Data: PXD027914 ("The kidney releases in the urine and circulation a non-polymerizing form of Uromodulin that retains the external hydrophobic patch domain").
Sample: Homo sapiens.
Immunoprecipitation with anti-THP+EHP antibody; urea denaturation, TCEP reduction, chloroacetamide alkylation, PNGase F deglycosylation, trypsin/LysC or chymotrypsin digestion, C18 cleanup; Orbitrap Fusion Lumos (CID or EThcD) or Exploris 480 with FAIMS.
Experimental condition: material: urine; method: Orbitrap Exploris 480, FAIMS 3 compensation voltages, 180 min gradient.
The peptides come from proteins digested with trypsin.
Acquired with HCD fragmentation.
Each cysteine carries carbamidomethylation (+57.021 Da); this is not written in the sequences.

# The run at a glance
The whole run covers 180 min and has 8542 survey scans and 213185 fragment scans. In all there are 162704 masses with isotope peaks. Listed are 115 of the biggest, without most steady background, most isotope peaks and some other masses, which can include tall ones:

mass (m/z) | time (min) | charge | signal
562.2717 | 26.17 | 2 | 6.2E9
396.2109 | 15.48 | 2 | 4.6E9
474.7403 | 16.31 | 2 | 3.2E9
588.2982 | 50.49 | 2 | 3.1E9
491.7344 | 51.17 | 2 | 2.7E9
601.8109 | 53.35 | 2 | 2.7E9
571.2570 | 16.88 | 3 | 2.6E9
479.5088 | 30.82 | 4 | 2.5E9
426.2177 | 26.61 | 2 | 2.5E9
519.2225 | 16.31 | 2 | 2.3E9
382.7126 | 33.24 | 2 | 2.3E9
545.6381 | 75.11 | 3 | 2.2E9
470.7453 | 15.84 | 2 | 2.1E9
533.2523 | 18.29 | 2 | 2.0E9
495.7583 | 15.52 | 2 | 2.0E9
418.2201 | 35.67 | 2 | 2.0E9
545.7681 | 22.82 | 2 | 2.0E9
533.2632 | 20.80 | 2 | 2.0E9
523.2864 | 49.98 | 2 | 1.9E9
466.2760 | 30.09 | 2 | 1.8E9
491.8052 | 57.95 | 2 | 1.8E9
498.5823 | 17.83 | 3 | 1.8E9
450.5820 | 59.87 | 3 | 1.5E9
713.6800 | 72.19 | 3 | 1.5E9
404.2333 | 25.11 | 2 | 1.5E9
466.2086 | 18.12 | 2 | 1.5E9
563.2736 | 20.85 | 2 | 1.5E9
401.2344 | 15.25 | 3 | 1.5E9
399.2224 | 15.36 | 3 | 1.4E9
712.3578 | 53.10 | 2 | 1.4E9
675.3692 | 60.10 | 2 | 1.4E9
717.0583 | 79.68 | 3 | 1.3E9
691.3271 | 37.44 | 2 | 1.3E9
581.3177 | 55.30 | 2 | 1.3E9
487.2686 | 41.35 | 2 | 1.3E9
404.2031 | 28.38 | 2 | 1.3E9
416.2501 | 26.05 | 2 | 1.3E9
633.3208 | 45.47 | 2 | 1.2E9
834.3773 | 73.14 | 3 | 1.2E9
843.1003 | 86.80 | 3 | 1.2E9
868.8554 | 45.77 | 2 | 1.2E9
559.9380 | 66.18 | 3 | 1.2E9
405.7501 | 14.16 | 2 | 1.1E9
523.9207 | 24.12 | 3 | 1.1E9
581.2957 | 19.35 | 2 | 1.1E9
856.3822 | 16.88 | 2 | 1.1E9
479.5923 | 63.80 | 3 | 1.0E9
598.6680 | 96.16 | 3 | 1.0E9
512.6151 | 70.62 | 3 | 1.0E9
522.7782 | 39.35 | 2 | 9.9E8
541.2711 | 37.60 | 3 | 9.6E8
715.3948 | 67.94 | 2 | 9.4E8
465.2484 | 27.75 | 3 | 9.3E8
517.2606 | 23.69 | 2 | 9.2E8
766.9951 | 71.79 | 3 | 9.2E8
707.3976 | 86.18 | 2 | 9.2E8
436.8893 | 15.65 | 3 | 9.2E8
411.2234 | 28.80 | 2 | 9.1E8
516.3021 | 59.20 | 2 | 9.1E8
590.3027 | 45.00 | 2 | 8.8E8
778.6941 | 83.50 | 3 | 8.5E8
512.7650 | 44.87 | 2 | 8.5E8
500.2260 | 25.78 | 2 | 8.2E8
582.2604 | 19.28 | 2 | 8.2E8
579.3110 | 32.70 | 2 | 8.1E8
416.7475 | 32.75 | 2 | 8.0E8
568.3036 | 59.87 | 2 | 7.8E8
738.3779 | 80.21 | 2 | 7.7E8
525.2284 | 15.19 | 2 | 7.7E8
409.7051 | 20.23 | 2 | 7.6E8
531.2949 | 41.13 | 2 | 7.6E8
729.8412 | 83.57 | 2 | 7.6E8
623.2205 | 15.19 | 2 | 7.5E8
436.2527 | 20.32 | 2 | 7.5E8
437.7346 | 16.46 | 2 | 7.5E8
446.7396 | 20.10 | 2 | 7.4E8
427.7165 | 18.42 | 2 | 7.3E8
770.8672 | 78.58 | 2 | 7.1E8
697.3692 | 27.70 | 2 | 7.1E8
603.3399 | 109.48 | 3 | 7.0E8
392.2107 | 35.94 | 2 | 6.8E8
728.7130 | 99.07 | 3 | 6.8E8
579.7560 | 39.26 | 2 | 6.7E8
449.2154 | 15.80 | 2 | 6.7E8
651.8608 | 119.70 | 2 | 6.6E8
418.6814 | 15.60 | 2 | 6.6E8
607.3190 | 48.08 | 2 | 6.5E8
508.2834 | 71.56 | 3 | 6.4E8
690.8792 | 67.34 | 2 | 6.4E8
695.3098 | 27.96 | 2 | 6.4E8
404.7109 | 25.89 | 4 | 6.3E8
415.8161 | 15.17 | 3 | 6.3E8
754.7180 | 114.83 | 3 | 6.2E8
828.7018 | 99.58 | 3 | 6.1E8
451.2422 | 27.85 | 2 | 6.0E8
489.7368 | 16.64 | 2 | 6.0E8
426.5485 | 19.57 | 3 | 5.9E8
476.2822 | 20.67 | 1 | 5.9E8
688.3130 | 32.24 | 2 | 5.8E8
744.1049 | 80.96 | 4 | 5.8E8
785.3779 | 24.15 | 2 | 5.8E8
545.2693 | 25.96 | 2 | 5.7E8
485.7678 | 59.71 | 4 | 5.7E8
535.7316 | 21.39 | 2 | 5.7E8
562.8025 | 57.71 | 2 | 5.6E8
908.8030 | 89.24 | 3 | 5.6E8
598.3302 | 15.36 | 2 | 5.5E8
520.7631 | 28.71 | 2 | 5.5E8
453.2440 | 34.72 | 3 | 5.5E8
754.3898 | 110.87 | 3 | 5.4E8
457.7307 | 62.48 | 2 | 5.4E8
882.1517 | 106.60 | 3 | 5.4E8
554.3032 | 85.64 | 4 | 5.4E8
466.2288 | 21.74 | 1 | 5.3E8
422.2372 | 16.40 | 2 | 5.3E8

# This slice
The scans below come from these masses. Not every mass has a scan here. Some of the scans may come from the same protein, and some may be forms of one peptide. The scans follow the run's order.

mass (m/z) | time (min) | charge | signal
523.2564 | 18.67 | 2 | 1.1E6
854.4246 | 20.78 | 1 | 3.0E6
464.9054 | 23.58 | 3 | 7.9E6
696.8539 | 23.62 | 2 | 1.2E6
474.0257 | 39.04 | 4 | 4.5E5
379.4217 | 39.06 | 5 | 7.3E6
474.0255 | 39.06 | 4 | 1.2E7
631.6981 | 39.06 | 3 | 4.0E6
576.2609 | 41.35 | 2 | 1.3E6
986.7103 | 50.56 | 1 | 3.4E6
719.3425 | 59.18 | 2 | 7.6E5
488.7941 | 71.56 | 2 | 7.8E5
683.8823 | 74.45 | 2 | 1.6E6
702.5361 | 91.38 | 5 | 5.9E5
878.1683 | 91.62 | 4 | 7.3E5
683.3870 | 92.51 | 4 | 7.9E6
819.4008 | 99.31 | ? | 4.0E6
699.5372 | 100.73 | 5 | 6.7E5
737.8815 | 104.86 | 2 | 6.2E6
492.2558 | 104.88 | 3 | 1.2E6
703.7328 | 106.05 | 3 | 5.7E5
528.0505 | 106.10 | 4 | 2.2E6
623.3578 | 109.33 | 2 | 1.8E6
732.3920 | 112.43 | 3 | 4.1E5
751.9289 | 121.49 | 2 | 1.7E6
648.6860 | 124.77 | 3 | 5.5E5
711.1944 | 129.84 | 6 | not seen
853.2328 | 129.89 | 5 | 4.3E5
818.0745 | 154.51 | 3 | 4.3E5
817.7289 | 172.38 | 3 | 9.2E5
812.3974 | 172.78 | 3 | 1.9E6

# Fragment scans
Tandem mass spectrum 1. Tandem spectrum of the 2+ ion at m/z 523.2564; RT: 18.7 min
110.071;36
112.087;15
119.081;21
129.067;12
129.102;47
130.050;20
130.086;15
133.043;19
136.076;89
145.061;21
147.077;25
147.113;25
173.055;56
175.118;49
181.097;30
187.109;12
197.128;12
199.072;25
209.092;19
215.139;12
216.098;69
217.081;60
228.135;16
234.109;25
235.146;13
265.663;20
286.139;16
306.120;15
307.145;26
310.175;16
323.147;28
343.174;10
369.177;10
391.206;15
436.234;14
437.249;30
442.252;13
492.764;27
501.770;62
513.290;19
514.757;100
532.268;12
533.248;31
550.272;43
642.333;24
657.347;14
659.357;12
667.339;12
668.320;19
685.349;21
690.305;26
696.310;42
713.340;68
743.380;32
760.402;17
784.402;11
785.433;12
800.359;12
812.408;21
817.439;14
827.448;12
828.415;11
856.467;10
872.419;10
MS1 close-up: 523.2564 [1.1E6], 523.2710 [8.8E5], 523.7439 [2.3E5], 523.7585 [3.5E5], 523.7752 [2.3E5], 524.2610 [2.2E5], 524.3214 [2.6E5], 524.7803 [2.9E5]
Identified fragments:
y(2) +QS: 234.11
b(3) +QGH: 323.15
b(4) +I: 436.23
b(5) +N: 550.27
b(6) +Y: 713.34
b(7) +V: 812.41
y(2)-H2O: 216.10
y(2)-NH3: 217.08
b(3)-NH3: 306.12
b(5)-H2O: 532.27
b(5)-NH3: 533.25
b(6)-NH3: 696.31
a(6): 685.35
imm. H: 110.07
imm. Y: 136.08
Putative peptide: QGHINYVQS
Certainty: near certain
Source protein: FRAS1-related extracellular matrix protein 2 (FREM2, Q5SZK8)

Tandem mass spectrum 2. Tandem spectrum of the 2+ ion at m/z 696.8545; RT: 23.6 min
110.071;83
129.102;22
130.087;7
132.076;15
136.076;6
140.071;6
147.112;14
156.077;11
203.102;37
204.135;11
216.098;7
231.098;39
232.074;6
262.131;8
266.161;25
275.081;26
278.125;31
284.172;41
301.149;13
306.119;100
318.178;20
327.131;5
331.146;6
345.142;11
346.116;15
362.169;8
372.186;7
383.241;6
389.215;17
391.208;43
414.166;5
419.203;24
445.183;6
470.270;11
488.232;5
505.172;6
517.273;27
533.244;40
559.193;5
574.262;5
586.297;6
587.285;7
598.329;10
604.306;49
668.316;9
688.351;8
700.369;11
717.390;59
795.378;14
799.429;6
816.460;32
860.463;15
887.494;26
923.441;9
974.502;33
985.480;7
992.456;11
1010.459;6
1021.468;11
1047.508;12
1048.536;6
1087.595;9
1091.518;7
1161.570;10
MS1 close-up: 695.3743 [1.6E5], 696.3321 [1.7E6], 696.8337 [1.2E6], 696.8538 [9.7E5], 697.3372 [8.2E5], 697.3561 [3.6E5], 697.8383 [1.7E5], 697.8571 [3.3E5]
Identified fragments:
y(1) +K: 147.11
y(2) +H: 284.17
y(3) +V: 383.24
y(4) +S: 470.27
y(5) +Q: 598.33
y(7) +YV: 860.46
y(8) +N: 974.50
y(9) +I: 1087.60
b(3) +(pyro)-QGH: 306.12
b(4) +I: 419.20
b(5) +N: 533.24
b(7) +YV: 795.38
b(8) +Q: 923.44
b(9) +S: 1010.46
y(1)-H2O: 129.10
y(1)-NH3: 130.09
y(2)-H2O: 266.16
y(10)-NH3++: 604.31
b(9)-H2O: 992.46
b(10)-H2O: 1091.52
a(3): 278.13
a(4): 391.21
prec-NH3++: 688.35
int QS: 216.10
imm. H: 110.07
imm. Y: 136.08
Putative peptide: (pyro)-QGHINYVQSVHK
Certainty: near certain
Source protein: FRAS1-related extracellular matrix protein 2 (FREM2, Q5SZK8)

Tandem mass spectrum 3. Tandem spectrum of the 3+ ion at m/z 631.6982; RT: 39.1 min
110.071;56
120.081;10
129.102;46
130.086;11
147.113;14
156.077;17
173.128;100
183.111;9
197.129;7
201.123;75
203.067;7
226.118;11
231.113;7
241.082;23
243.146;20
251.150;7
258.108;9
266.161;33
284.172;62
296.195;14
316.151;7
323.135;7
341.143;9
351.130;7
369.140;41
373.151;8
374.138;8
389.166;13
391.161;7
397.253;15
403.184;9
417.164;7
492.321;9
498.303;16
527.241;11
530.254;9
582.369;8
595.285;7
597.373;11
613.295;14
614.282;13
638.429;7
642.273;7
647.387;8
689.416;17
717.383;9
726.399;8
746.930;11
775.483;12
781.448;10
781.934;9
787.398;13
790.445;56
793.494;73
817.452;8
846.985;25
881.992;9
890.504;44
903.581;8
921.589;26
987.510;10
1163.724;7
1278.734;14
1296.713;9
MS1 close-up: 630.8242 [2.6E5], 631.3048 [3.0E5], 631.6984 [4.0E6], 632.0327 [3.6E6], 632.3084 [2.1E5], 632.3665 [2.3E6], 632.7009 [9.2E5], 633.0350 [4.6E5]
Identified fragments:
y(1) +K: 147.11
y(2) +H: 284.17
y(3) +I: 397.25
y(4) +T: 498.30
y(5) +V: 597.37
y(7) +PV: 793.49
y(8) +K: 921.59
y(10) +NK: 1163.72
y(10)++: 582.37
y(12)++ +VD: 689.42
y(13)++ +D: 746.93
y(14)++ +S: 790.45
y(15)++ +I: 846.99
y(16)++ +S: 890.50
b(2) +IS: 201.12
b(12): 1296.71
y(1)-H2O: 129.10
y(1)-NH3: 130.09
y(2)-H2O: 266.16
y(7)-H2O: 775.48
y(8)-H2O: 903.58
y(14)-NH3++: 781.93
y(16)-NH3++: 881.99
b(2)-H2O: 183.11
b(3)-H2O: 296.20
a(2): 173.13
int PV: 197.13
int SD: 203.07
int NK: 243.15
int IH: 251.15
int ISD: 316.15
int SISD: 403.18
int SDVD: 417.16
int PVVTIH: 647.39
imm. H: 110.07
Putative peptide: ISISDVDNKKPVVTIHK
Certainty: near certain
Source protein: FRAS1-related extracellular matrix protein 2 (FREM2, Q5SZK8)

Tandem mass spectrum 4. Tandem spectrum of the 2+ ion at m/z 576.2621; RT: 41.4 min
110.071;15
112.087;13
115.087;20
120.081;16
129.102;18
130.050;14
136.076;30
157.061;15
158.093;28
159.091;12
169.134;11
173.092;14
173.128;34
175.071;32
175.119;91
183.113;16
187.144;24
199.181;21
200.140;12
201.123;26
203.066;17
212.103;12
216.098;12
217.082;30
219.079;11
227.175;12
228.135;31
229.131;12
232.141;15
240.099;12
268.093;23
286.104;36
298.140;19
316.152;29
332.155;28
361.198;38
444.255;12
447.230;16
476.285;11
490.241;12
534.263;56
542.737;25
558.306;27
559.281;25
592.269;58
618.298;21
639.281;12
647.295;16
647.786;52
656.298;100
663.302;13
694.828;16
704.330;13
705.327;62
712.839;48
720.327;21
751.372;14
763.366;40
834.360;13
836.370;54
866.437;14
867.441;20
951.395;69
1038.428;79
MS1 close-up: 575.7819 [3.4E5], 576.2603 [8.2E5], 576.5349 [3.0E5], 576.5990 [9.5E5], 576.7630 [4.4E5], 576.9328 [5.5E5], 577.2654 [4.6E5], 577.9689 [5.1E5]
Identified fragments:
y(1) +R: 175.12
y(2) +W: 361.20
y(3) +E: 490.24
y(4) +Q: 618.30
y(5) +S: 705.33
y(6) +M: 836.37
y(7) +D: 951.40
y(8) +S: 1038.43
b(2) +LS: 201.12
b(3) +D: 316.15
y(1)-NH3: 158.09
b(2)-H2O: 183.11
b(3)-H2O: 298.14
a(2): 173.13
imm. R-NH3: 112.09
imm. W: 159.09
Putative peptide: LSDMSQEWR
Certainty: near certain
Source protein: FRAS1-related extracellular matrix protein 2 (FREM2, Q5SZK8)

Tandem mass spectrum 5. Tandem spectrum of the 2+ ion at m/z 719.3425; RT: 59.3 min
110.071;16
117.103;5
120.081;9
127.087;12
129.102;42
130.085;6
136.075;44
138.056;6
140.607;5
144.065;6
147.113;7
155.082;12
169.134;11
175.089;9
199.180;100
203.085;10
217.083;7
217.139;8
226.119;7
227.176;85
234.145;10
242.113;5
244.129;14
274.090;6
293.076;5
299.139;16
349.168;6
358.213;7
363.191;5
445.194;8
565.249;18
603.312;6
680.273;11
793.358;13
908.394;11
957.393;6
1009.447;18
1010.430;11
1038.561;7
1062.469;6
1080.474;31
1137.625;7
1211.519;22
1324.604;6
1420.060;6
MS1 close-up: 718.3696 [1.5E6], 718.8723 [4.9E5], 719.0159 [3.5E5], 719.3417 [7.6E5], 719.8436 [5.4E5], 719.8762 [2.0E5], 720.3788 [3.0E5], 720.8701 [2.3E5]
Identified fragments:
y(2) +KS: 234.15
y(3) +D: 349.17
y(5) +SE: 565.25
y(6) +D: 680.27
y(7) +L: 793.36
y(8) +D: 908.39
y(9) +T: 1009.45
y(10) +A: 1080.47
y(11) +M: 1211.52
y(12) +L: 1324.60
b(2) +IL: 227.18
b(3) +M: 358.21
y(10)-H2O: 1062.47
a(2): 199.18
int MA-CO: 175.09
int MA: 203.09
int TD: 217.08
int DK: 244.13
int TDLD: 445.19
Putative peptide: ILMATDLDSEDKS
Certainty: near certain
Source protein: FRAS1-related extracellular matrix protein 2 (FREM2, Q5SZK8)

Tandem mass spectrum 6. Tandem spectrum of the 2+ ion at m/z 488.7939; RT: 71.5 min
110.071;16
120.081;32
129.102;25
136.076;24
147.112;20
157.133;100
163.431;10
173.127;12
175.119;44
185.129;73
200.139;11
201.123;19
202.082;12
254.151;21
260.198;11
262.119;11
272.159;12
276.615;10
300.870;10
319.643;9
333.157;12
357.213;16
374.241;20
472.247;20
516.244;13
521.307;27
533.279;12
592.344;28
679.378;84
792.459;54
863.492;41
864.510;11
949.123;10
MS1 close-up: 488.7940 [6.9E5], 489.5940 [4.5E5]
Identified fragments:
y(1) +K: 147.11
y(2) +L: 260.20
y(3) +N: 374.24
y(4) +F: 521.31
y(5) +A: 592.34
y(6) +S: 679.38
y(7) +I: 792.46
y(8) +A: 863.49
b(2) +IA: 185.13
y(1)-H2O: 129.10
y(3)-NH3: 357.21
a(2): 157.13
int IS-CO: 173.13
int IS: 201.12
int AIS-H2O: 254.15
int FN: 262.12
int AIS: 272.16
int AFN: 333.16
imm. F: 120.08
Putative peptide: IAISAFNLK
Certainty: near certain
Source protein: FRAS1-related extracellular matrix protein 2 (FREM2, Q5SZK8)

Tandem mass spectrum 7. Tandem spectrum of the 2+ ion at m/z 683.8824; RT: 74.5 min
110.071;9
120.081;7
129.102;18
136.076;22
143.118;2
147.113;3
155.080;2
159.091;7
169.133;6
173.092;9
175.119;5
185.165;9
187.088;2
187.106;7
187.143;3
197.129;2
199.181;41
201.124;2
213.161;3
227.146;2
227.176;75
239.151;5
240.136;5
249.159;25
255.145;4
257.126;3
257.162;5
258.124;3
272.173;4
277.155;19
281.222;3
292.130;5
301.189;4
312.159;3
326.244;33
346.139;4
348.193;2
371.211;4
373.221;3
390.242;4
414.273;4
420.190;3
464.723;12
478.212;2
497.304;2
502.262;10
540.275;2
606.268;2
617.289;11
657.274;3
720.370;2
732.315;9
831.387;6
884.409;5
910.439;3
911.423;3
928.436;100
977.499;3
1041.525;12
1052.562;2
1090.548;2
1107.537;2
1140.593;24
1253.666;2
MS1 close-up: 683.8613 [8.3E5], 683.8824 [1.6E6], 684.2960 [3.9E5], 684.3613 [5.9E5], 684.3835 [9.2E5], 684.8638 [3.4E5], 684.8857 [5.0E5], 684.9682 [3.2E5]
Identified fragments:
y(1) +R: 175.12
y(2) +P: 272.17
y(3) +T: 373.22
y(4) +E: 502.26
y(5) +D: 617.29
y(6) +D: 732.32
y(7) +V: 831.39
y(8) +P: 928.44
y(8)++: 464.72
y(9) +I: 1041.53
y(10) +V: 1140.59
y(11) +I: 1253.67
b(2) +II: 227.18
b(3) +V: 326.24
y(2)-NH3: 255.15
a(2): 199.18
int PV-CO: 169.13
int IV-CO: 185.17
int PV: 197.13
int IV: 213.16
int PVDDET: 657.27
Putative peptide: IIVIPVDDETPR
Certainty: near certain
Source protein: FRAS1-related extracellular matrix protein 2 (FREM2, Q5SZK8)

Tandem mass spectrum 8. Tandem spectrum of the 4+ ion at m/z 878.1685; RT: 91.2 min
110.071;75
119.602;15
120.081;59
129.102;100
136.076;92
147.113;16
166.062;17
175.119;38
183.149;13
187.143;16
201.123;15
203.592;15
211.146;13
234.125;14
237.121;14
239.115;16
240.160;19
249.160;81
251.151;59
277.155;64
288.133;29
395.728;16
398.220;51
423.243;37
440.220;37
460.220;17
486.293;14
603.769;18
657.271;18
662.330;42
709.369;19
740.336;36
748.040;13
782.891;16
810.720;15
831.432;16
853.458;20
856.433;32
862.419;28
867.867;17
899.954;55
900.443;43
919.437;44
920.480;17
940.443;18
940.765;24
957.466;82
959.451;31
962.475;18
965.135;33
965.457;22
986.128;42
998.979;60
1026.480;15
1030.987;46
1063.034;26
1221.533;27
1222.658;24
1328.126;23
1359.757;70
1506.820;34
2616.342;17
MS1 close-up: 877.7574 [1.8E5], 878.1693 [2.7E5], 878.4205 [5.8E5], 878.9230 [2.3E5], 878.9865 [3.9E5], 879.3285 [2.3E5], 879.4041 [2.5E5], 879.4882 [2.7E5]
Identified fragments:
y(1) +R: 175.12
y(7)++: 423.24
y(13)++: 782.89
y(14)++ +F: 856.43
y(15)++ +S: 899.95
y(16)++ +D: 957.47
y(17)++ +M(ox): 1030.99
y(24)+++: 940.44
y(25)+++ +H: 986.13
b(2) +IY: 277.16
b(3) +Y: 440.22
b(10): 1221.53
y(12)-H2O++: 709.37
y(17)-CH4SO++: 998.98
a(2): 249.16
int VT: 201.12
int HT: 239.12
int IH: 251.15
imm. H: 110.07
imm. F: 120.08
imm. Y: 136.08
Putative peptide: IYYIHTADDEVKM(ox)DSFEFQVTDGRNPVFR isolated at M+1
Certainty: very likely
Source protein: FRAS1-related extracellular matrix protein 2 (FREM2, Q5SZK8)

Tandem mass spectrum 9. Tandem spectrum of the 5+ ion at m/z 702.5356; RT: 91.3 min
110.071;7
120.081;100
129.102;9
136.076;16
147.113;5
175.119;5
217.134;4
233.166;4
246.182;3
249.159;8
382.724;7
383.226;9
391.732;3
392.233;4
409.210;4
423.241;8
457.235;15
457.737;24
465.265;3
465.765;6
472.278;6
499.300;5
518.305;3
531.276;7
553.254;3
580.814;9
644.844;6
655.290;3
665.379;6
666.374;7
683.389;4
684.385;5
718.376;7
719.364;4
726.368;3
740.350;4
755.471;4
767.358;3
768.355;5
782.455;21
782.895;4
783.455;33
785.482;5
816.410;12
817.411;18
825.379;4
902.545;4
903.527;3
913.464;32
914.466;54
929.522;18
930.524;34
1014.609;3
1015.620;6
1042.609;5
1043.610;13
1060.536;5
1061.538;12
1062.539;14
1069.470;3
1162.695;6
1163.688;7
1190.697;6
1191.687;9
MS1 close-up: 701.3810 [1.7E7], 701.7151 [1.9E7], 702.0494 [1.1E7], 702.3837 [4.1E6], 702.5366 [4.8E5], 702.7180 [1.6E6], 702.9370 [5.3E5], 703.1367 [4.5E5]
Identified fragments:
y(1) +R: 175.12
y(4) +PVF: 518.31
y(7)++ +GRN: 423.24
y(9) +TD: 1061.54
y(9)++: 531.28
y(10)++ +V: 580.81
y(11)++ +Q: 644.84
y(12)++ +F: 718.38
y(13)++ +E: 782.90
a(2): 249.16
imm. H: 110.07
imm. F: 120.08
imm. Y: 136.08
y(9) M+1: 1062.54
Putative peptide: IYYIHTADDEVKM(ox)DSFEFQVTDGRNPVFR
Certainty: very likely
Source protein: FRAS1-related extracellular matrix protein 2 (FREM2, Q5SZK8)
Likely also present: RTVAAPSVFIFPPSDEQLK [z=3] - y(1) 147.11, b(5) 499.30, b(8) 782.46, y(7) 816.41, y(8) 913.46, b(9) 929.52, b(10) 1042.61, y(9) 1060.54

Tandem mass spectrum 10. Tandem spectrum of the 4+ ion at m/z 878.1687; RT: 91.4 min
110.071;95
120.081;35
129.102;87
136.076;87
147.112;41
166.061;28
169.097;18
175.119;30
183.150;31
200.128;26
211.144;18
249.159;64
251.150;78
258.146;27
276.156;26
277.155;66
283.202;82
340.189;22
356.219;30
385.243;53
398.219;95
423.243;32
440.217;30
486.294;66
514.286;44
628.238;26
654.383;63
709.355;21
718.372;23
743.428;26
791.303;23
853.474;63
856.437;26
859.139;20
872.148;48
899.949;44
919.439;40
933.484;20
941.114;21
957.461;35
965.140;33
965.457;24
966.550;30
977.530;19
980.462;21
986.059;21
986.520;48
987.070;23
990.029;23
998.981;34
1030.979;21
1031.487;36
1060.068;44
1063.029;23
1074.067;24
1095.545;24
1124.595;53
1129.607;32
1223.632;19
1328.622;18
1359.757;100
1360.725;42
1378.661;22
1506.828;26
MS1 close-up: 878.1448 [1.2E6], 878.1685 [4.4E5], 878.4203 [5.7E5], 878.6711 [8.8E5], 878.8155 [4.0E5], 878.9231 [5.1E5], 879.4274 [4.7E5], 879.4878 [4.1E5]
Identified fragments:
y(1) +R: 175.12
y(7)++: 423.24
y(12)++: 718.37
y(14)++ +FE: 856.44
y(15)++ +S: 899.95
y(16)++ +D: 957.46
y(17)++ +M(ox): 1030.98
b(2) +IY: 277.16
b(3) +Y: 440.22
y(17)-CH4SO++: 998.98
a(2): 249.16
imm. H: 110.07
imm. F: 120.08
imm. Y: 136.08
y(17)++ M+1: 1031.49
Putative peptide: IYYIHTADDEVKM(ox)DSFEFQVTDGRNPVFR isolated at M+1
Certainty: very likely
Source protein: FRAS1-related extracellular matrix protein 2 (FREM2, Q5SZK8)

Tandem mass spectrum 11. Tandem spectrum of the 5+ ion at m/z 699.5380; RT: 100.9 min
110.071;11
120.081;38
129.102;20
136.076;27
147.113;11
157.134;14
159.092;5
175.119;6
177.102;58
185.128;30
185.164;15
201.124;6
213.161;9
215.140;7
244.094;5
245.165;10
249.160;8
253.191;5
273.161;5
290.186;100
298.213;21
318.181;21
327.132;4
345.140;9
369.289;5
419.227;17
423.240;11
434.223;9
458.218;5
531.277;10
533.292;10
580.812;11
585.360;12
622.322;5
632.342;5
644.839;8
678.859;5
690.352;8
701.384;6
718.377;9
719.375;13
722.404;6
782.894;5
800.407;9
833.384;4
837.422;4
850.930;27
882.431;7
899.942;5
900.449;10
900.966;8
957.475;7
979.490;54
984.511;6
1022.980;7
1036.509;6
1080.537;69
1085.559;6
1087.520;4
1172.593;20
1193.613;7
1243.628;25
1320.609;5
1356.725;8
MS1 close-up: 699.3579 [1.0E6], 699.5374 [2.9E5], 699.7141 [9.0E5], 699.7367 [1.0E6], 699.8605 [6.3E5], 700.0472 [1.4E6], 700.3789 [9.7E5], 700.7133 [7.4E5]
Identified fragments:
y(1) +R: 175.12
y(5): 632.34
y(7)++ +GR: 423.24
y(9)++ +TD: 531.28
y(10)++ +V: 580.81
y(11)++ +Q: 644.84
y(12)++ +F: 718.38
y(13)++ +E: 782.89
y(15)++ +SF: 899.94
y(16)++ +D: 957.48
y(17)++ +M: 1022.98
b(5): 690.35
b(11): 1320.61
a(2): 249.16
imm. H: 110.07
imm. F: 120.08
imm. Y: 136.08
y(15)++ M+1: 900.45
Putative peptide: IYYIHTADDEVKMDSFEFQVTDGRNPVFR isolated at M+1
Certainty: very likely
Source protein: FRAS1-related extracellular matrix protein 2 (FREM2, Q5SZK8)

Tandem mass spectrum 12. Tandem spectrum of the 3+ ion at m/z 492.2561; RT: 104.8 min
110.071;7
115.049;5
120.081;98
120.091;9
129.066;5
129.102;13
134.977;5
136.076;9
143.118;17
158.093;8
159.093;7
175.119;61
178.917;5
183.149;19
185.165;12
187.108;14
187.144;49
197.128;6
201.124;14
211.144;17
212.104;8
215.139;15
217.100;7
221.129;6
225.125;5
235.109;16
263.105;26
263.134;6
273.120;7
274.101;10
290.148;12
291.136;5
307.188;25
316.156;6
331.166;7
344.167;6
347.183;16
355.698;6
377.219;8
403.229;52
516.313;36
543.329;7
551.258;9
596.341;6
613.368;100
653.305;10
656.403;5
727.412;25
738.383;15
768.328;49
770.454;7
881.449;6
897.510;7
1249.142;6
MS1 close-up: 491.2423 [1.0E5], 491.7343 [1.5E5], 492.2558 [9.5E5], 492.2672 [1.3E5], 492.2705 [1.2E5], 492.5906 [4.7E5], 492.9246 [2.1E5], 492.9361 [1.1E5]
Identified fragments:
y(1) +R: 175.12
y(2) +D: 290.15
y(3) +I: 403.23
y(4) +L: 516.31
y(5) +P: 613.37
y(5)++: 307.19
y(6) +N: 727.41
y(8) +GI: 897.51
b(2) +FD: 263.11
y(1)-NH3: 158.09
y(2)-NH3: 273.12
y(5)-NH3: 596.34
y(6)-NH3++: 355.70
b(3)-H2O: 344.17
a(2): 235.11
int PL-CO: 183.15
int VT: 201.12
int PL: 211.14
int NP: 212.10
int TDG: 274.10
imm. F: 120.08
Putative peptide: FDVTDGINPLIDR
Certainty: near certain
Source protein: FRAS1-related extracellular matrix protein 2 (FREM2, Q5SZK8)

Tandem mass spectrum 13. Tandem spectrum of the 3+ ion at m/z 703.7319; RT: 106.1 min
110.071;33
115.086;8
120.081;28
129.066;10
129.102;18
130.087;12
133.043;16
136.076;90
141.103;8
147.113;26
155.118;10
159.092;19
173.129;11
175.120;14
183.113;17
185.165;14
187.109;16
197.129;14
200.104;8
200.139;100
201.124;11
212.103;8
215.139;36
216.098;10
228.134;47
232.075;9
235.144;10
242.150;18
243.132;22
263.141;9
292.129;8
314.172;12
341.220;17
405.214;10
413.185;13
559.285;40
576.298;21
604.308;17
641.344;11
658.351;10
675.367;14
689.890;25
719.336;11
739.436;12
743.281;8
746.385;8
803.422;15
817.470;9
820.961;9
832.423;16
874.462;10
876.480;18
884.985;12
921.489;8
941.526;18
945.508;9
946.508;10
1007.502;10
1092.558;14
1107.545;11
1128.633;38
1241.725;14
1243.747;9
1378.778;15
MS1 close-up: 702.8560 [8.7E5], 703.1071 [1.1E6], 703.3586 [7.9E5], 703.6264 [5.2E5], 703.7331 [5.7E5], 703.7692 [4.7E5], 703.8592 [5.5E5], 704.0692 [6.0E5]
Identified fragments:
y(1) +K: 147.11
y(10): 1128.63
y(11) +L: 1241.73
y(12) +H: 1378.78
y(12)++: 689.89
y(13)++ +V: 739.44
y(14)++ +Y: 820.96
y(15)++ +Q: 884.99
y(16)++ +I: 941.53
b(2) +NL: 228.13
b(3) +I: 341.22
y(1)-H2O: 129.10
y(1)-NH3: 130.09
y(15)-NH3++: 876.48
a(2): 200.14
int IQ: 242.15
int QY: 292.13
int IQY: 405.21
imm. H: 110.07
imm. Y: 136.08
Putative peptide: NLIQYVHLGQEGIRDLIK
Certainty: very likely
Source protein: FRAS1-related extracellular matrix protein 2 (FREM2, Q5SZK8)

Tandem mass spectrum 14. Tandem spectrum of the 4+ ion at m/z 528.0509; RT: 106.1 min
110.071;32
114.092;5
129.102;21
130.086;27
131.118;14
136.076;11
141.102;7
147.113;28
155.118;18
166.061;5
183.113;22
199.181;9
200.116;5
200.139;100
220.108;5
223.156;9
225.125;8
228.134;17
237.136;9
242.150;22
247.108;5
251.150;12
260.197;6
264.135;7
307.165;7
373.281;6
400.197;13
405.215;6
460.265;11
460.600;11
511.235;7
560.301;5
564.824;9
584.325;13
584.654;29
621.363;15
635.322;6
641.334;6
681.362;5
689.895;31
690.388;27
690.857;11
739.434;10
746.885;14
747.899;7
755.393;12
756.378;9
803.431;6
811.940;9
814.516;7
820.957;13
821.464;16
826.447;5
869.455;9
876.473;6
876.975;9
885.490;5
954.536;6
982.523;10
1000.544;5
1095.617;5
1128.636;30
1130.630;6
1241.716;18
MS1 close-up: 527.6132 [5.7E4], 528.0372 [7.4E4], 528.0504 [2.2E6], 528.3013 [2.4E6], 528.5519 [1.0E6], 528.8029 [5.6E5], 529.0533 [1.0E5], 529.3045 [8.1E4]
The same neutral mass as scan 13, at another charge and at about the same time. Recurring here: scan 13's b(2), y(1), y(10), y(11), y(12)++, y(13)++ and y(14)++.
Identified fragments:
y(1) +K: 147.11
y(2) +I: 260.20
y(3) +L: 373.28
y(7): 814.52
y(10) +GQE: 1128.64
y(10)++: 564.82
y(11) +L: 1241.72
y(11)++: 621.36
y(12)++ +H: 689.90
y(12)+++: 460.27
y(13)++ +V: 739.43
y(14)++ +Y: 820.96
b(2) +NL: 228.13
y(1)-H2O: 129.10
y(1)-NH3: 130.09
y(15)-NH3++: 876.47
a(2): 200.14
int HL-CO: 223.16
int VH: 237.14
int IQ: 242.15
int HL: 251.15
int YVH: 400.20
int IQY: 405.22
imm. H: 110.07
imm. Y: 136.08
y(12)+++ M+1: 460.60
y(14)++ M+1: 821.46
y(15)-NH3++ M+1: 876.98
Putative peptide: NLIQYVHLGQEGIRDLIK
Certainty: near certain
Source protein: FRAS1-related extracellular matrix protein 2 (FREM2, Q5SZK8)

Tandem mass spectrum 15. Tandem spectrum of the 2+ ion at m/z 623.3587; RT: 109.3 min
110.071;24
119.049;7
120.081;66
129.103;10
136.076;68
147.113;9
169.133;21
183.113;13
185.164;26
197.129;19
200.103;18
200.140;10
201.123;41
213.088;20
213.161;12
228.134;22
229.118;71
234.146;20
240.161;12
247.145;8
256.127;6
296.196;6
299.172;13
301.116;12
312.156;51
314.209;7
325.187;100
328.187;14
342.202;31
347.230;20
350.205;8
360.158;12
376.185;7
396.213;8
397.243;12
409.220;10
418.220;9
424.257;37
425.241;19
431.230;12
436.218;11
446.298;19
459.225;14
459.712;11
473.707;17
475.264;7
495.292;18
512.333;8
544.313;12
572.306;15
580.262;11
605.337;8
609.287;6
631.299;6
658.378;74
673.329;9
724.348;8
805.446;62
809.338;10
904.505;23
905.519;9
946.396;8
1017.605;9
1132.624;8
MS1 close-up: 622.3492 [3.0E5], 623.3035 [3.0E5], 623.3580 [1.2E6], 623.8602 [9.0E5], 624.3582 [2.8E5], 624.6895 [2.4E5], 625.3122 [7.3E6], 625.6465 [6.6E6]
Identified fragments:
y(1) +K: 147.11
y(2) +S: 234.15
y(3) +I: 347.23
y(4) +V: 446.30
y(6) +PD: 658.38
y(7) +F: 805.45
y(9) +IV: 1017.61
y(10) +D: 1132.62
b(2) +ID: 229.12
b(3) +I: 342.20
y(1)-H2O: 129.10
a(2): 201.12
a(3): 314.21
int PDV: 312.16
int DIV: 328.19
int FPD: 360.16
int PDVI: 425.24
int VFPD: 459.23
imm. F: 120.08
Putative peptide: IDIVFPDVISK
Certainty: near certain
Source protein: FRAS1-related extracellular matrix protein 2 (FREM2, Q5SZK8)

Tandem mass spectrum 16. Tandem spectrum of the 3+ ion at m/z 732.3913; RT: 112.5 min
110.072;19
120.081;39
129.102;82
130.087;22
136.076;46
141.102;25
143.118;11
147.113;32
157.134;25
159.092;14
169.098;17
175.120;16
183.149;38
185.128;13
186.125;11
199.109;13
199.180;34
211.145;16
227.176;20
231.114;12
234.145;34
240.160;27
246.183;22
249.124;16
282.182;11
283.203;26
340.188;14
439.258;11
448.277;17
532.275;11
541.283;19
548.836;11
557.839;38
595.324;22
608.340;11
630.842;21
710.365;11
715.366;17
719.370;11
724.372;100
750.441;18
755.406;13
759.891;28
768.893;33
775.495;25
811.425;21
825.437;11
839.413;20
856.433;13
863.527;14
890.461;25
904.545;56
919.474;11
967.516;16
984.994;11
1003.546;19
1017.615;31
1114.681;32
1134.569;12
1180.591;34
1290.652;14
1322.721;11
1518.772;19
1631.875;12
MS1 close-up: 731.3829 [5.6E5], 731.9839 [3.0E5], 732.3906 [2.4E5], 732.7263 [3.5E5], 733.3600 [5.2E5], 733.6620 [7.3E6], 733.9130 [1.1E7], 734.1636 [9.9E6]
Identified fragments:
y(1) +R: 175.12
y(7): 863.53
y(11): 1322.72
y(16)++: 919.47
y(17)++ +M: 984.99
b(2) +IL: 227.18
y(12)-H2O++: 710.37
a(2): 199.18
imm. Y: 136.08
Putative peptide: ILMATDLDSEDKSLVYIIR
Certainty: very likely
Source protein: FRAS1-related extracellular matrix protein 2 (FREM2, Q5SZK8)

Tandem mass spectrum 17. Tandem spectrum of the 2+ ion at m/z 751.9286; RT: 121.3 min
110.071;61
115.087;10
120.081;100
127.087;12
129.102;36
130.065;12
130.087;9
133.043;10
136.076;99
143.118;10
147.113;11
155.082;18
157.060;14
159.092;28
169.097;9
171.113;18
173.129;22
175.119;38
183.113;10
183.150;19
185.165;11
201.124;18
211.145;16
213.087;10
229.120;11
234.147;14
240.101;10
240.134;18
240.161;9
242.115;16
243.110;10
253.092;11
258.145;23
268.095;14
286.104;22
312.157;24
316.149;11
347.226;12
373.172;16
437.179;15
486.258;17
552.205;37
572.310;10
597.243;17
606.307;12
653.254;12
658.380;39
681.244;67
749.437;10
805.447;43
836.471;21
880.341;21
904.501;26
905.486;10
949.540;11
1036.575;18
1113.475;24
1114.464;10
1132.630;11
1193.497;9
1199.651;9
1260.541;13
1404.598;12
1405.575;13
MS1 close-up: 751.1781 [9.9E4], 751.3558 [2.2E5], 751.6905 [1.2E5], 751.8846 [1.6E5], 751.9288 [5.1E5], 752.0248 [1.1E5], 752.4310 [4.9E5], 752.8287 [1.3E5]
Relative to scan 15, the neutral mass is about 257.14 Da heavier. The peaks in common include scan 15's y(1), y(2), y(3), y(6), y(7) and y(10). Moved by the same mass: scan 15's b(2) to 486.26 (b(5) here).
Identified fragments:
y(1) +K: 147.11
y(2) +S: 234.15
y(3) +I: 347.23
y(6) +PDV: 658.38
y(7) +F: 805.45
y(10) +DIV: 1132.63
b(2) +IG: 171.11
b(3) +S: 258.15
b(5) +ID: 486.26
y(1)-H2O: 129.10
y(1)-NH3: 130.09
b(3)-H2O: 240.13
a(2): 143.12
int PDV: 312.16
int SID: 316.15
int GSID: 373.17
imm. F: 120.08
Putative peptide: IGSIDIVFPDVISK
Certainty: near certain
Source protein: FRAS1-related extracellular matrix protein 2 (FREM2, Q5SZK8)

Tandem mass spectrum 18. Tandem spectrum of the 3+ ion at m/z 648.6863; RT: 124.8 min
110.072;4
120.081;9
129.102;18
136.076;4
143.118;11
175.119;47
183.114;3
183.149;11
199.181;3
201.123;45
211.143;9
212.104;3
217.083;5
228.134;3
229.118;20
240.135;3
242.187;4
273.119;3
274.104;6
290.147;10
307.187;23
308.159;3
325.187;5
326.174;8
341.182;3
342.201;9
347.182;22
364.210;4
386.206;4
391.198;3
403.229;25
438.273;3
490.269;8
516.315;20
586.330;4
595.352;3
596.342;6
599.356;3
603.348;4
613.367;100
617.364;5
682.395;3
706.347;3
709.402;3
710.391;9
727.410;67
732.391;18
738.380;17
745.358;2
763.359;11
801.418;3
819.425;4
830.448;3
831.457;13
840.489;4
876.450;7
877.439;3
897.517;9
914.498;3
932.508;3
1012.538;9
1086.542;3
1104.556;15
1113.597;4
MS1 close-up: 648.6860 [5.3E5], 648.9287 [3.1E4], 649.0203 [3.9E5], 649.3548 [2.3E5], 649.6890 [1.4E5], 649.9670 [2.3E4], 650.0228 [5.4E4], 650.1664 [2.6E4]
Against scan 12, the neutral mass is about 469.29 Da heavier. The peaks in common include scan 12's y(1), y(2), y(3), y(4), y(5), y(5)++, y(6) and y(8). Moved by the same mass: that scan's b(2) to 732.39 (b(6) here).
Identified fragments:
y(1) +R: 175.12
y(2) +D: 290.15
y(3) +I: 403.23
y(4) +L: 516.32
y(5) +P: 613.37
y(5)++: 307.19
y(6) +N: 727.41
y(6)++: 364.21
y(7) +I: 840.49
y(8) +G: 897.52
y(9) +D: 1012.54
y(10) +T: 1113.60
b(2) +DL: 229.12
b(3) +I: 342.20
b(5) +KF: 617.36
b(6) +D: 732.39
b(7) +V: 831.46
b(8) +T: 932.51
b(10) +DG: 1104.56
y(2)-NH3: 273.12
y(3)-NH3: 386.21
y(5)-H2O: 595.35
y(5)-NH3: 596.34
y(6)-H2O: 709.40
y(6)-NH3: 710.39
b(5)-H2O: 599.36
b(8)-H2O: 914.50
b(10)-H2O: 1086.54
a(2): 201.12
int PL-CO: 183.15
int PL: 211.14
int NP: 212.10
int TD: 217.08
int IN: 228.13
int IK: 242.19
int TDG: 274.10
int INP: 325.19
int KFD: 391.20
int INPL: 438.27
int KFDV: 490.27
imm. F: 120.08
Putative peptide: DLIKFDVTDGINPLIDR
Certainty: near certain
Source protein: FRAS1-related extracellular matrix protein 2 (FREM2, Q5SZK8)

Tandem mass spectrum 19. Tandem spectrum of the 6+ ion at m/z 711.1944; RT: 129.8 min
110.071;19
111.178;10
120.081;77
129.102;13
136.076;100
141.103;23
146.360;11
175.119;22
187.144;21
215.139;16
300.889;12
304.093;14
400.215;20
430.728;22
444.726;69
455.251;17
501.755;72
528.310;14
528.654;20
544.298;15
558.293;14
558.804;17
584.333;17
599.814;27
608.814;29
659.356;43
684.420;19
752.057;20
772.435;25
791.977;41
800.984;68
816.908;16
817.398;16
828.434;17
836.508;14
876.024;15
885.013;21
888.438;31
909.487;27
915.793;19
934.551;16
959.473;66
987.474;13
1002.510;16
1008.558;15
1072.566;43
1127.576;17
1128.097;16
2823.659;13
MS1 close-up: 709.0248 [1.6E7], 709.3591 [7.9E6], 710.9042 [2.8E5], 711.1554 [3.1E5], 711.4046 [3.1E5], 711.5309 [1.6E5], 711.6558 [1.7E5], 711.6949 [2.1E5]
Identified fragments:
y(1) +R: 175.12
y(6): 659.36
y(7) +L: 772.44
y(8) +H: 909.49
y(8)++: 455.25
y(9) +V: 1008.56
y(19)++: 1127.58
y(19)+++: 752.06
y(21)+++ +TQ: 828.43
y(23)+++ +N(deam)F: 915.79
y(24)+++ +M: 959.47
b(9): 1002.51
b(9)++: 501.76
b(10)++ +I: 558.29
b(11)++ +T: 608.81
b(15)++: 816.91
b(11)-H2O++: 599.81
int IT-CO: 187.14
int IT: 215.14
imm. H: 110.07
imm. F: 120.08
imm. Y: 136.08
Putative peptide: RKPTGAFEN(deam)ITLGMN(deam)FTQDEVDRNLIQYVHLGQEGIR
Certainty: likely
Source protein: FRAS1-related extracellular matrix protein 2 (FREM2, Q5SZK8), if the peptide is right

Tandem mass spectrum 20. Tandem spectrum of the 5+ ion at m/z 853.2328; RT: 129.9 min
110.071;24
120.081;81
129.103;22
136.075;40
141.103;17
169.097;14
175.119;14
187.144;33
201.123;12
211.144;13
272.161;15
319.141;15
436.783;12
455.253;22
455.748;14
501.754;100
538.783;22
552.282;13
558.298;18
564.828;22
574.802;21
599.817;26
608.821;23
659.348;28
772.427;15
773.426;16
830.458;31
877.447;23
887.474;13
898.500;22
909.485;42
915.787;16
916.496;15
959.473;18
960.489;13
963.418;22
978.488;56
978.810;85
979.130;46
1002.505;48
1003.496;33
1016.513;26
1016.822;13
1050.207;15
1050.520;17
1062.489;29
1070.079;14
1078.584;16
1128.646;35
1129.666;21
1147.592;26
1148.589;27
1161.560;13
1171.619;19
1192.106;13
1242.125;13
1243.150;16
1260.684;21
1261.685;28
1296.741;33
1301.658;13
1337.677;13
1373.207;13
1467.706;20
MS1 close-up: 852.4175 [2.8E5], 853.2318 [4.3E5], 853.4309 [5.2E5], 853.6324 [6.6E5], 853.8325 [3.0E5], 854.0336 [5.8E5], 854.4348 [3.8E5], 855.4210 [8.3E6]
Identified fragments:
y(1) +R: 175.12
y(6): 659.35
y(7) +L: 772.43
y(8) +H: 909.49
y(8)++: 455.25
y(10) +YV: 1171.62
y(15)++: 898.50
y(18)++ +EVD: 1070.08
y(21)++ +TQD: 1242.13
y(22)+++ +F: 877.45
y(23)++ +N(deam): 1373.21
y(23)+++: 915.79
y(24)+++ +M: 959.47
y(25)+++ +G: 978.49
b(8): 887.47
b(9) +N(deam): 1002.51
b(9)++: 501.75
b(10)++ +I: 558.30
b(11)++ +T: 608.82
b(19)++: 1062.49
b(11)-H2O++: 599.82
int TLG: 272.16
imm. H: 110.07
imm. F: 120.08
imm. Y: 136.08
Putative peptide: RKPTGAFEN(deam)ITLGMN(deam)FTQDEVDRNLIQYVHLGQEGIR
Certainty: toss-up
Lower-ranked matches: RKPTGAFEN(deam)ITLGMNFTQ(deam)DEVDRNLIQYVHLGQEGIR (long shot); RKPTGAFEN(deam)ITLGMNFTQDEVDRNLIQYVHLGQEGIR isolated at M+1 (long shot)
Source protein: FRAS1-related extracellular matrix protein 2 (FREM2, Q5SZK8)

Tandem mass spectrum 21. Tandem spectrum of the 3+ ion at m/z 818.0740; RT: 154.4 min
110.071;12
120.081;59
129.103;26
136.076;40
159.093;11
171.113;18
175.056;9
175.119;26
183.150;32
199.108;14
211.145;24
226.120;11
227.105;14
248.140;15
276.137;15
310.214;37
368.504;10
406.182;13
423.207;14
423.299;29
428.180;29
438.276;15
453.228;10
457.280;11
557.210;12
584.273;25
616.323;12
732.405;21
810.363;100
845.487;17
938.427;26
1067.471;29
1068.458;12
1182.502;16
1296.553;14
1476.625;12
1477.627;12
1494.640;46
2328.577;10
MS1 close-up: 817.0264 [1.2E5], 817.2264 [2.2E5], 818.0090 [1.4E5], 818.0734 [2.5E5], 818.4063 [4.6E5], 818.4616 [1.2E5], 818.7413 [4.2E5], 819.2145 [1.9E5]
Identified fragments:
y(1) +R: 175.12
y(3) +FM: 453.23
y(4) +M: 584.27
y(6) +PE: 810.36
y(7) +Q: 938.43
y(8) +E: 1067.47
y(9) +D: 1182.50
y(10) +N: 1296.55
y(12) +PT: 1494.64
b(2) +QF: 276.14
b(3) +F: 423.21
b(6) +PIV: 732.41
b(7) +I: 845.49
y(12)-H2O: 1476.63
y(12)-NH3: 1477.63
b(3)-NH3: 406.18
b(5)-NH3: 616.32
a(2): 248.14
int PT-CO: 171.11
int PI-CO: 183.15
int PT: 199.11
int PI: 211.15
int QP: 226.12
int PE: 227.11
int PIV: 310.21
int PIVI: 423.30
int PTND: 428.18
int FPIV: 457.28
imm. F: 120.08
Putative peptide: QFFPIVIIPTNDEQPEMFMR
Certainty: near certain
Source protein: FRAS1-related extracellular matrix protein 2 (FREM2, Q5SZK8)

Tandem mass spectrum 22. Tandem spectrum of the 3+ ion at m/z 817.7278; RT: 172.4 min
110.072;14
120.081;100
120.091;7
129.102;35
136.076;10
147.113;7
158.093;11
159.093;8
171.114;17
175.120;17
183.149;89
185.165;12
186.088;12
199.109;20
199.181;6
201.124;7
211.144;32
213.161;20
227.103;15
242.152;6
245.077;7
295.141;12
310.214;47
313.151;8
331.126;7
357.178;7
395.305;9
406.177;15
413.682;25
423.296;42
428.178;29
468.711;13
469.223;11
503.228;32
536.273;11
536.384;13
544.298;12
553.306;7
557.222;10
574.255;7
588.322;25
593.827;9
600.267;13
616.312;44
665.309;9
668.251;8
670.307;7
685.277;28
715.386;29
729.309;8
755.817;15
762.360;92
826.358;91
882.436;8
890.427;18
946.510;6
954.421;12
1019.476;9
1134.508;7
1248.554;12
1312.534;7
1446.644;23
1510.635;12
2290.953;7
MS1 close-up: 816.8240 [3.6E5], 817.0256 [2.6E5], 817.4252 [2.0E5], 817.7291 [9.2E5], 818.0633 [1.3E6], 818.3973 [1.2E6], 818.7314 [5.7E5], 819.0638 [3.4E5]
Identified fragments:
y(1) +R: 175.12
y(3) +FM(ox): 469.22
y(4) +M: 600.27
y(5) +E: 729.31
y(6) +P: 826.36
y(6)++: 413.68
y(7) +Q: 954.42
y(10) +NDE: 1312.53
y(12) +PT: 1510.64
y(12)++: 755.82
b(3) +(pyro)-QFF: 406.18
b(4) +P: 503.23
b(5) +I: 616.31
b(6) +V: 715.39
y(1)-NH3: 158.09
y(5)-CH4SO: 665.31
y(6)-CH4SO: 762.36
y(7)-CH4SO: 890.43
y(7)-H2O++: 468.71
y(12)-CH4SO: 1446.64
a(5): 588.32
int PTN-H2O: 295.14
int PIV: 310.21
int PTN: 313.15
int TND: 331.13
int PIVI: 423.30
int PTND: 428.18
int PIVII: 536.38
int PTNDE: 557.22
int PTNDEQ: 685.28
imm. F: 120.08
Putative peptide: (pyro)-QFFPIVIIPTNDEQPEMFM(ox)R
Certainty: very likely
Lower-ranked matches: (pyro)-QFFPIVIIPTNDEQPEM(ox)FMR (long shot)
Source protein: FRAS1-related extracellular matrix protein 2 (FREM2, Q5SZK8)

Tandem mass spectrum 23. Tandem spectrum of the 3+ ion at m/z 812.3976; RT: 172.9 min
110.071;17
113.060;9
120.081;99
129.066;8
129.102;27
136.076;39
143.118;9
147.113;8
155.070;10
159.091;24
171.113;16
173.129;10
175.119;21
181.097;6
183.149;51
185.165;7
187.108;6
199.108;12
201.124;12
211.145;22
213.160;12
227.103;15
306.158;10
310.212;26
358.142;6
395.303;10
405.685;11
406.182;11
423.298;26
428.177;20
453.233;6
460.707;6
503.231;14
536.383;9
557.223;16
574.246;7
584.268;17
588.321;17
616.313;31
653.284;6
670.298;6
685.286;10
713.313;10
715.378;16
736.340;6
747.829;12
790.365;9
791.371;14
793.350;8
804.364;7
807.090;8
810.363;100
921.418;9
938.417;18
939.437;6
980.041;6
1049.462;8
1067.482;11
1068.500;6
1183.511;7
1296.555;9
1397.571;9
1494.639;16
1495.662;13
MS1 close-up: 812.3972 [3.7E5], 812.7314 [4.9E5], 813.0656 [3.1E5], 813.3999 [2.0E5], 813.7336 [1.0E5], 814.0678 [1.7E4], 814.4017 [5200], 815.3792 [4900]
Against scan 22, the neutral mass is about 15.99 Da lighter. Recurring here: that scan's b(3), b(4), b(5), b(6) and y(1). Shifted by that mass, divided by the ion's charge: scan 22's y(3) to 453.23, y(4) to 584.27, y(5) to 713.31, y(6) to 810.36, y(6)++ to 405.69.
Identified fragments:
y(1) +R: 175.12
y(2) +M: 306.16
y(3) +F: 453.23
y(4) +M: 584.27
y(5) +E: 713.31
y(6) +P: 810.36
y(6)++: 405.69
y(7) +Q: 938.42
y(8) +E: 1067.48
y(10) +ND: 1296.56
y(11) +T: 1397.57
y(12) +P: 1494.64
y(12)++: 747.83
y(13)++ +I: 804.36
b(3) +(pyro)-QFF: 406.18
b(4) +P: 503.23
b(5) +I: 616.31
b(6) +V: 715.38
y(6)-NH3: 793.35
y(7)-H2O++: 460.71
y(8)-H2O: 1049.46
a(5): 588.32
int PT-CO: 171.11
int PT-H2O: 181.10
int PI-CO: 183.15
int IV-CO: 185.17
int PT: 199.11
int PI: 211.15
int IV: 213.16
int PE: 227.10
int PIV: 310.21
int PEM: 358.14
int PIVI: 423.30
int PTND: 428.18
int PIVII: 536.38
int PTNDE: 557.22
imm. F: 120.08
Putative peptide: (pyro)-QFFPIVIIPTNDEQPEMFMR
Certainty: near certain
Source protein: FRAS1-related extracellular matrix protein 2 (FREM2, Q5SZK8)

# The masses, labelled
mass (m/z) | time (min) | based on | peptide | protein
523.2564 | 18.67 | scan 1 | QGHINYVQS | FREM2
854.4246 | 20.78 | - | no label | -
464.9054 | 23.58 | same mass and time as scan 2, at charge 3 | (pyro)-QGHINYVQSVHK | FREM2
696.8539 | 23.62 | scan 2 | (pyro)-QGHINYVQSVHK | FREM2
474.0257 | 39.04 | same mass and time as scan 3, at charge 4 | ISISDVDNKKPVVTIHK | FREM2
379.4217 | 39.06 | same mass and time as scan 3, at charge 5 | ISISDVDNKKPVVTIHK | FREM2
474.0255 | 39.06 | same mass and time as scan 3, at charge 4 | ISISDVDNKKPVVTIHK | FREM2
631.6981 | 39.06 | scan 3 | ISISDVDNKKPVVTIHK | FREM2
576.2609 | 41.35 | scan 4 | LSDMSQEWR | FREM2
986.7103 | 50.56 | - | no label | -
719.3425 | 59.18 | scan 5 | ILMATDLDSEDKS | FREM2
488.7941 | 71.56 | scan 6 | IAISAFNLK | FREM2
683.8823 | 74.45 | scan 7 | IIVIPVDDETPR | FREM2
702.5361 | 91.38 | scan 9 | IYYIHTADDEVKM(ox)DSFEFQVTDGRNPVFR | FREM2
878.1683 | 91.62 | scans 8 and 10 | IYYIHTADDEVKM(ox)DSFEFQVTDGRNPVFR isolated at M+1 | FREM2
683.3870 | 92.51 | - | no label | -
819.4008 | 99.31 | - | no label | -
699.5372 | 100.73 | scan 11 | IYYIHTADDEVKMDSFEFQVTDGRNPVFR isolated at M+1 | FREM2
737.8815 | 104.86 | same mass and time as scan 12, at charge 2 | FDVTDGINPLIDR | FREM2
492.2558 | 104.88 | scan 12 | FDVTDGINPLIDR | FREM2
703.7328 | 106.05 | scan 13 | NLIQYVHLGQEGIRDLIK | FREM2
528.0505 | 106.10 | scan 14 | NLIQYVHLGQEGIRDLIK | FREM2
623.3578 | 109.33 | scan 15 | IDIVFPDVISK | FREM2
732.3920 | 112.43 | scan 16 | ILMATDLDSEDKSLVYIIR | FREM2
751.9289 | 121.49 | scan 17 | IGSIDIVFPDVISK | FREM2
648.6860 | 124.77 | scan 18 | DLIKFDVTDGINPLIDR | FREM2
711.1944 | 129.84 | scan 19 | RKPTGAFEN(deam)ITLGMN(deam)FTQDEVDRNLIQYVHLGQEGIR (uncertain) | FREM2, if the peptide is right
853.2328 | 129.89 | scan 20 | RKPTGAFEN(deam)ITLGMN(deam)FTQDEVDRNLIQYVHLGQEGIR (modification uncertain) | FREM2
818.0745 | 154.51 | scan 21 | QFFPIVIIPTNDEQPEMFMR | FREM2
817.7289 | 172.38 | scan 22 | (pyro)-QFFPIVIIPTNDEQPEMFM(ox)R (site uncertain) | FREM2
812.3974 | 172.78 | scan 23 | (pyro)-QFFPIVIIPTNDEQPEMFMR | FREM2

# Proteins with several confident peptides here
- Scans 1, 2, 3, 4, 5, 6, 7, 8, 9, 10, 11, 12, 13, 14, 15, 16, 17, 18, 20, 21, 22 and 23: 16 peptides of FRAS1-related extracellular matrix protein 2 (FREM2, Q5SZK8). These scans cover residues 1036-1044, 1131-1139, 1143-1154, 1177-1196, 1294-1305, 1326-1344, 1355-1408, 1414-1427, 1492-1520 and 1524-1540 of its 3169 residues. Scan 19 may belong here too.